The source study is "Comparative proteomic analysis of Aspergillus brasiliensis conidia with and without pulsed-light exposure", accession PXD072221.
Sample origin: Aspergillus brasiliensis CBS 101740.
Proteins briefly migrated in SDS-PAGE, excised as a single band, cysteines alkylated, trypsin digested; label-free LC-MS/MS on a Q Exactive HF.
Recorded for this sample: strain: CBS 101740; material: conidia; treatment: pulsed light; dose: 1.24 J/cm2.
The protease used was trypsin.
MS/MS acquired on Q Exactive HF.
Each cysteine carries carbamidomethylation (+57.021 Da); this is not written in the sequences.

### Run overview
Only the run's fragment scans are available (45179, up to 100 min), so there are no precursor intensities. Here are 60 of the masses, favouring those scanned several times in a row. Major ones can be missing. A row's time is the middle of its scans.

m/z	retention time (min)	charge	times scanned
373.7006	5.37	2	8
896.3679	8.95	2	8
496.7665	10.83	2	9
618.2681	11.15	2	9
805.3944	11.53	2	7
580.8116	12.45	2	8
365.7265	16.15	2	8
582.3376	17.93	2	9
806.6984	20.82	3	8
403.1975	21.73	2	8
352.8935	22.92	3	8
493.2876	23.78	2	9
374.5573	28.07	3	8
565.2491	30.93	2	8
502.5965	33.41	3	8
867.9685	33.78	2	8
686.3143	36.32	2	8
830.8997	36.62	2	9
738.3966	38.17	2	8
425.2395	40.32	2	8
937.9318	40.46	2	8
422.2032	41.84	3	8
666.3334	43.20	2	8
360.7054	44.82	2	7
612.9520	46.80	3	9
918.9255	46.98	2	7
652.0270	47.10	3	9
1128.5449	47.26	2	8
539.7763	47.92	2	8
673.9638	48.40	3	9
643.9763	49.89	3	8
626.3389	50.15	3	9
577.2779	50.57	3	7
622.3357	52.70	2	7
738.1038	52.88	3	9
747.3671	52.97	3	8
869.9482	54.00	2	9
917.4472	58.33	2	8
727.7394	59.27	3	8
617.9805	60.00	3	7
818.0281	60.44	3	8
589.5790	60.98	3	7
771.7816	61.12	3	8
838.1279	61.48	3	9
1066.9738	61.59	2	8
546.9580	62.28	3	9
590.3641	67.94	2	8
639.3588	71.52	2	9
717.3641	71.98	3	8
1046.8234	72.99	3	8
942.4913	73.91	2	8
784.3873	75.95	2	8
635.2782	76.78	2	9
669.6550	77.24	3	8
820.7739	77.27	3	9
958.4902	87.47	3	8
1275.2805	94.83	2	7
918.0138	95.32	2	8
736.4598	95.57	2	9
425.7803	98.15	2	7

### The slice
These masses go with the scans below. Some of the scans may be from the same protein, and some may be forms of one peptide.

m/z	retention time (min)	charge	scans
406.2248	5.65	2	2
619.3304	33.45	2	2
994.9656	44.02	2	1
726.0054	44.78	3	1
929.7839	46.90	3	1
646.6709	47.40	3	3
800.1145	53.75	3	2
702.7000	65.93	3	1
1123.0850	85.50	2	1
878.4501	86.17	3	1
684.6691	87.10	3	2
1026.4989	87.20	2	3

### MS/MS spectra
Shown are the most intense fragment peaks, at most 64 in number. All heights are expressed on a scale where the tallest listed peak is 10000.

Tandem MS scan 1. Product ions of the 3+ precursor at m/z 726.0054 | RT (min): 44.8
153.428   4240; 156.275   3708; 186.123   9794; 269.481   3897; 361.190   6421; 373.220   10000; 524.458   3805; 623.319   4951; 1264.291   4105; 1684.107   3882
Fragment matches: y(3) 373.22; y(5) 623.32; b(3) 361.19; a(2) 186.12
Leading candidate: NVFVNEPYQGQQM[Oxidation]SYPTR picked at isotope +2
Est. probability: 55%
Runners-up: something unlisted (prob. 45%)

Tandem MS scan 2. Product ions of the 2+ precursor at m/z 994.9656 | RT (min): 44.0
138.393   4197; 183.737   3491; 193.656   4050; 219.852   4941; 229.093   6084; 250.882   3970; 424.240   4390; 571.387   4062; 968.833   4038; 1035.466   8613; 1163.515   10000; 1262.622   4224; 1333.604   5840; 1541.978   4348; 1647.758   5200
Fragment matches: y(10) 1035.47; y(11) 1163.52; y(12) 1262.62; y(16) 1647.76; b(2) 229.09
Leading candidate: NNLGQEAVQSVTDDNAGTR
Est. probability: 90%

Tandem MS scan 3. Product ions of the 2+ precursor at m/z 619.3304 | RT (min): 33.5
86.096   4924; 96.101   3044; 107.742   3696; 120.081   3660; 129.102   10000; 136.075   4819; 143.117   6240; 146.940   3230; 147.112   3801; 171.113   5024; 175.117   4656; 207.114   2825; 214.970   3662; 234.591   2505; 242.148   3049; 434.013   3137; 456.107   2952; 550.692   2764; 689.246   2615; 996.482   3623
Fragment matches: none
Leading candidate: not identified

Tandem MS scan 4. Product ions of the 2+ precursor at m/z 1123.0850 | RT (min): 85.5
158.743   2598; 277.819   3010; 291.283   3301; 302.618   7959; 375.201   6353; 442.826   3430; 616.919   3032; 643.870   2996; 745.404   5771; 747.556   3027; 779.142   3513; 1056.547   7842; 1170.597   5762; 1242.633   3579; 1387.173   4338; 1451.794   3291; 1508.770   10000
Fragment matches: y(3) 375.20; y(6) 745.40; y(9) 1056.55; y(10) 1170.60
Leading candidate: TIFNLM[Oxidation]GPLANPVDWAIEAR picked at isotope +1
Est. probability: 90%

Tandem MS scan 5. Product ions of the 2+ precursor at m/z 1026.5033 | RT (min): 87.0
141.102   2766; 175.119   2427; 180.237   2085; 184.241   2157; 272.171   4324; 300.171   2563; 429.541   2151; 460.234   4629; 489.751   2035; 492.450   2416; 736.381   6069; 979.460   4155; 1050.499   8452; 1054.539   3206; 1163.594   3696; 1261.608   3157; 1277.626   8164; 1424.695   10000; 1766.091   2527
Fragment matches: y(1) 175.12; y(2) 272.17; y(4) 460.23; y(6) 736.38; y(8) 979.46; y(9) 1050.50; y(10) 1163.59; y(11) 1277.63; y(12) 1424.70; b(2) 300.17
Leading candidate: LWNDVFNLAQDYIGMPR
Est. probability: 99%

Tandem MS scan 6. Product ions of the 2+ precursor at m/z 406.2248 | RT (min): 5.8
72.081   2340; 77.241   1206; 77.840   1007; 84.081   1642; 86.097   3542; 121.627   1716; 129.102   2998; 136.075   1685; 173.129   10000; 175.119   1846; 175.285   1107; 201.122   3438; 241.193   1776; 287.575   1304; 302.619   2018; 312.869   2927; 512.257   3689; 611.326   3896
Fragment matches: y(1) 175.12; y(4) 512.26; y(5) 611.33; b(2) 201.12; a(2) 173.13; Imm-V 72.08; Imm-L/I 86.10
Leading candidate: SLVEHAR
Est. probability: 85%
Runners-up: something unlisted (prob. 15%)

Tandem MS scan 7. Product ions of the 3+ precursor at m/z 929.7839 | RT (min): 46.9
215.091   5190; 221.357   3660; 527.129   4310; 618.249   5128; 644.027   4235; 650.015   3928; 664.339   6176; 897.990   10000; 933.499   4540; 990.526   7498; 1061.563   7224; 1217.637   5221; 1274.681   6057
Fragment matches: y(6) 664.34; y(9) 933.50; y(10) 990.53; y(11) 1061.56; y(13) 1217.64; y(14) 1274.68
Leading candidate: SM[Oxidation]QKENEYGSTAVAGGVAGGVIGQQGFK picked at isotope +1
Est. probability: 45%
Runners-up: SM[Oxidation]QKEN[Deamidated]EYGSTAVAGGVAGGVIGQQGFK (prob. 10%); something unlisted (prob. 45%)
Deamidation and a 13C precursor both add about 1 Da.

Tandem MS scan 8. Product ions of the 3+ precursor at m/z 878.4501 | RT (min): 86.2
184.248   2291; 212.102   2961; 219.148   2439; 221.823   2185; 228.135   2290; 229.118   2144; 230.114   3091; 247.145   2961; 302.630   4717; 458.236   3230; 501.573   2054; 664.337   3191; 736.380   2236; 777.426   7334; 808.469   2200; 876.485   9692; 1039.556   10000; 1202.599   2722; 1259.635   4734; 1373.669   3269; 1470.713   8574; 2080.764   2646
Fragment matches: y(5) 664.34; y(6) 777.43; y(7) 876.49; y(8) 1039.56; y(9) 1202.60; y(10) 1259.64; y(11) 1373.67; y(12) 1470.71; b(2) 247.15; b(4)-H2O 458.24; a(2) 219.15; int. PN 212.10; int. DI 229.12; int. QT 230.11
Leading candidate: FVQTFVLAEQPNGYYVLNDIFR
Est. probability: 90%

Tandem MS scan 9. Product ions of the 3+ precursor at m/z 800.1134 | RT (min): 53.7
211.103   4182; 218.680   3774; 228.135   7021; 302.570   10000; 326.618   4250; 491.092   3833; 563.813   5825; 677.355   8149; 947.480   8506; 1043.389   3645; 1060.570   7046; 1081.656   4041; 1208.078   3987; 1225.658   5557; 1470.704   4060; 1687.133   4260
Fragment matches: y(6) 677.36; y(9) 947.48; y(10) 1060.57; b(2) 228.14; b(10) 2+ 563.81; b(11) 1225.66
Leading candidate: VQVDTQLKDVVILGNVSSEARK
Est. probability: 90%

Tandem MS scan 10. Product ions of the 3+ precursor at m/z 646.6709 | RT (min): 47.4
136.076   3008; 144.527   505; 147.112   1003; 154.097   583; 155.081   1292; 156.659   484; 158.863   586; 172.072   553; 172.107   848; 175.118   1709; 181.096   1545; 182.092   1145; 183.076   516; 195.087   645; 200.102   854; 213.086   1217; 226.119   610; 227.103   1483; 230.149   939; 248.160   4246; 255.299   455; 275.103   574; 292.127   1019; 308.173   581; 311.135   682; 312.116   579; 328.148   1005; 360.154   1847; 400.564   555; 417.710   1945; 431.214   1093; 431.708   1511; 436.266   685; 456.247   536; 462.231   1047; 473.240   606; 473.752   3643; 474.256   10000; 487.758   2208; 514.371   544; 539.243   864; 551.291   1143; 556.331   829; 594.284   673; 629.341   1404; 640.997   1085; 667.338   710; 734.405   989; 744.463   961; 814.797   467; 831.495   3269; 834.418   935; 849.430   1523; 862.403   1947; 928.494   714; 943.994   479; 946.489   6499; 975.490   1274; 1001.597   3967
Fragment matches: y(1) 147.11; y(2) 248.16; y(4) 474.26; y(6) 734.41; y(7) 849.43; y(8) 946.49; y(8) 2+ 473.75; b(2) 200.10; y(2)-H2O 230.15; y(4)-H2O 456.25; b(2)-H2O 182.09; b(2)-NH3 183.08; b(3)-H2O 311.14; b(3)-NH3 312.12; b(5)-H2O 539.24; b(6)-H2O 667.34; b(8)-NH3 862.40; b(8)-H2O 2+ 431.21; b(8)-NH3 2+ 431.71; b(9)-NH3 975.49; b(9)-H2O 2+ 487.76; b(11)-NH3 2+ 594.28; a(2) 172.11; parent-NH3 3+ 641.00; int. GH 195.09; int. PD 213.09; int. PE 227.10; int. GHL 308.17; int. PET 328.15; int. PDF 360.15; int. KGHL 436.27; int. LPDF 473.24
Leading candidate: QAEIDKGHLPDFLPETK
Est. probability: 90%

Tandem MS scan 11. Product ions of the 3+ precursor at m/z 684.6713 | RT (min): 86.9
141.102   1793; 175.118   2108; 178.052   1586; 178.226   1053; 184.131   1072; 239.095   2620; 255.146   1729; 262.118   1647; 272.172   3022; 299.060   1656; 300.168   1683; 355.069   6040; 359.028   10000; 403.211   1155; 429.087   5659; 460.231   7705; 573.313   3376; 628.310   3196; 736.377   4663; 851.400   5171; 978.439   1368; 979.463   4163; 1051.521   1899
The same neutral mass as scan 5, at another charge and at about the same time. The peaks in common include scan 5's b(2), y(1), y(2), y(4), y(6) and y(8).
Fragment matches: y(1) 175.12; y(2) 272.17; y(3) 403.21; y(4) 460.23; y(5) 573.31; y(6) 736.38; y(7) 851.40; y(8) 979.46; b(2) 300.17; b(5) 628.31; y(2)-NH3 255.15; int. FN 262.12
Leading candidate: LWNDVFNLAQDYIGMPR
Est. probability: 99%

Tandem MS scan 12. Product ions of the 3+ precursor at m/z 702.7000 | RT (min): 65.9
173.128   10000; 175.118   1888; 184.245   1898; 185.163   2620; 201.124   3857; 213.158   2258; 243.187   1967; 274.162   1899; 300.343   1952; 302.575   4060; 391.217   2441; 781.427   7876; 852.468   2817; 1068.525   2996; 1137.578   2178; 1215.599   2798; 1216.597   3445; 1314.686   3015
Fragment matches: y(1) 175.12; y(7) 781.43; y(7) 2+ 391.22; y(8) 852.47; y(10) 1068.53; y(11) 1215.60; y(12) 1314.69; b(2) 201.12; a(2) 173.13; int. VI-CO 185.16; int. VI 213.16; y(11) isotope 1216.60
Leading candidate: SLSYEVIVFDTAPTGHTLR
Est. probability: 90%

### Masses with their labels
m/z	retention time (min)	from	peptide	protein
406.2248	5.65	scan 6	SLVEHAR	Proteasome subunit alpha type (A0A1L9UXY0)
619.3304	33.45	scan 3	unknown	-
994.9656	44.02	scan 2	NNLGQEAVQSVTDDNAGTR	Uncharacterized protein (A0A1L9V0J0)
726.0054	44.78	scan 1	NVFVNEPYQGQQM[Oxidation]SYPTR picked at isotope +2 (uncertain)	Uncharacterized protein (A0A1L9V0J0), if the peptide is right
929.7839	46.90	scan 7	SM[Oxidation]QKENEYGSTAVAGGVAGGVIGQQGFK picked at isotope +1 (only a guess)	Uncharacterized protein (A0A1L9V0J0), if the peptide is right
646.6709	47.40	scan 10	QAEIDKGHLPDFLPETK	Malate synthase (A0A1L9UBU2)
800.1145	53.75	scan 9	VQVDTQLKDVVILGNVSSEARK	Malate synthase (A0A1L9UBU2)
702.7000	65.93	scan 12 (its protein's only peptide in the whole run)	SLSYEVIVFDTAPTGHTLR	ArsA/GET3 Anion-transporting ATPase-like domain-containing protein (A0A1L9UWV0) (rests on one peptide)
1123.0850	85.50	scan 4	TIFNLM[Oxidation]GPLANPVDWAIEAR picked at isotope +1	Glycosyl transferase family 3 domain-containing protein (A0A1L9UT23)
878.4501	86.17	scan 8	FVQTFVLAEQPNGYYVLNDIFR	NTF2 domain-containing protein (A0A1L9UCL0)
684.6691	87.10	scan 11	LWNDVFNLAQDYIGMPR	Malate synthase (A0A1L9UBU2)
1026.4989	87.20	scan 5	LWNDVFNLAQDYIGMPR	Malate synthase (A0A1L9UBU2)

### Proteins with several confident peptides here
- Scans 5, 9, 10 and 11: 3 peptides of Malate synthase (ASPBRDRAFT_46355, A0A1L9UBU2). These scans cover residues 2-23, 55-71 and 226-242 of its 542 residues.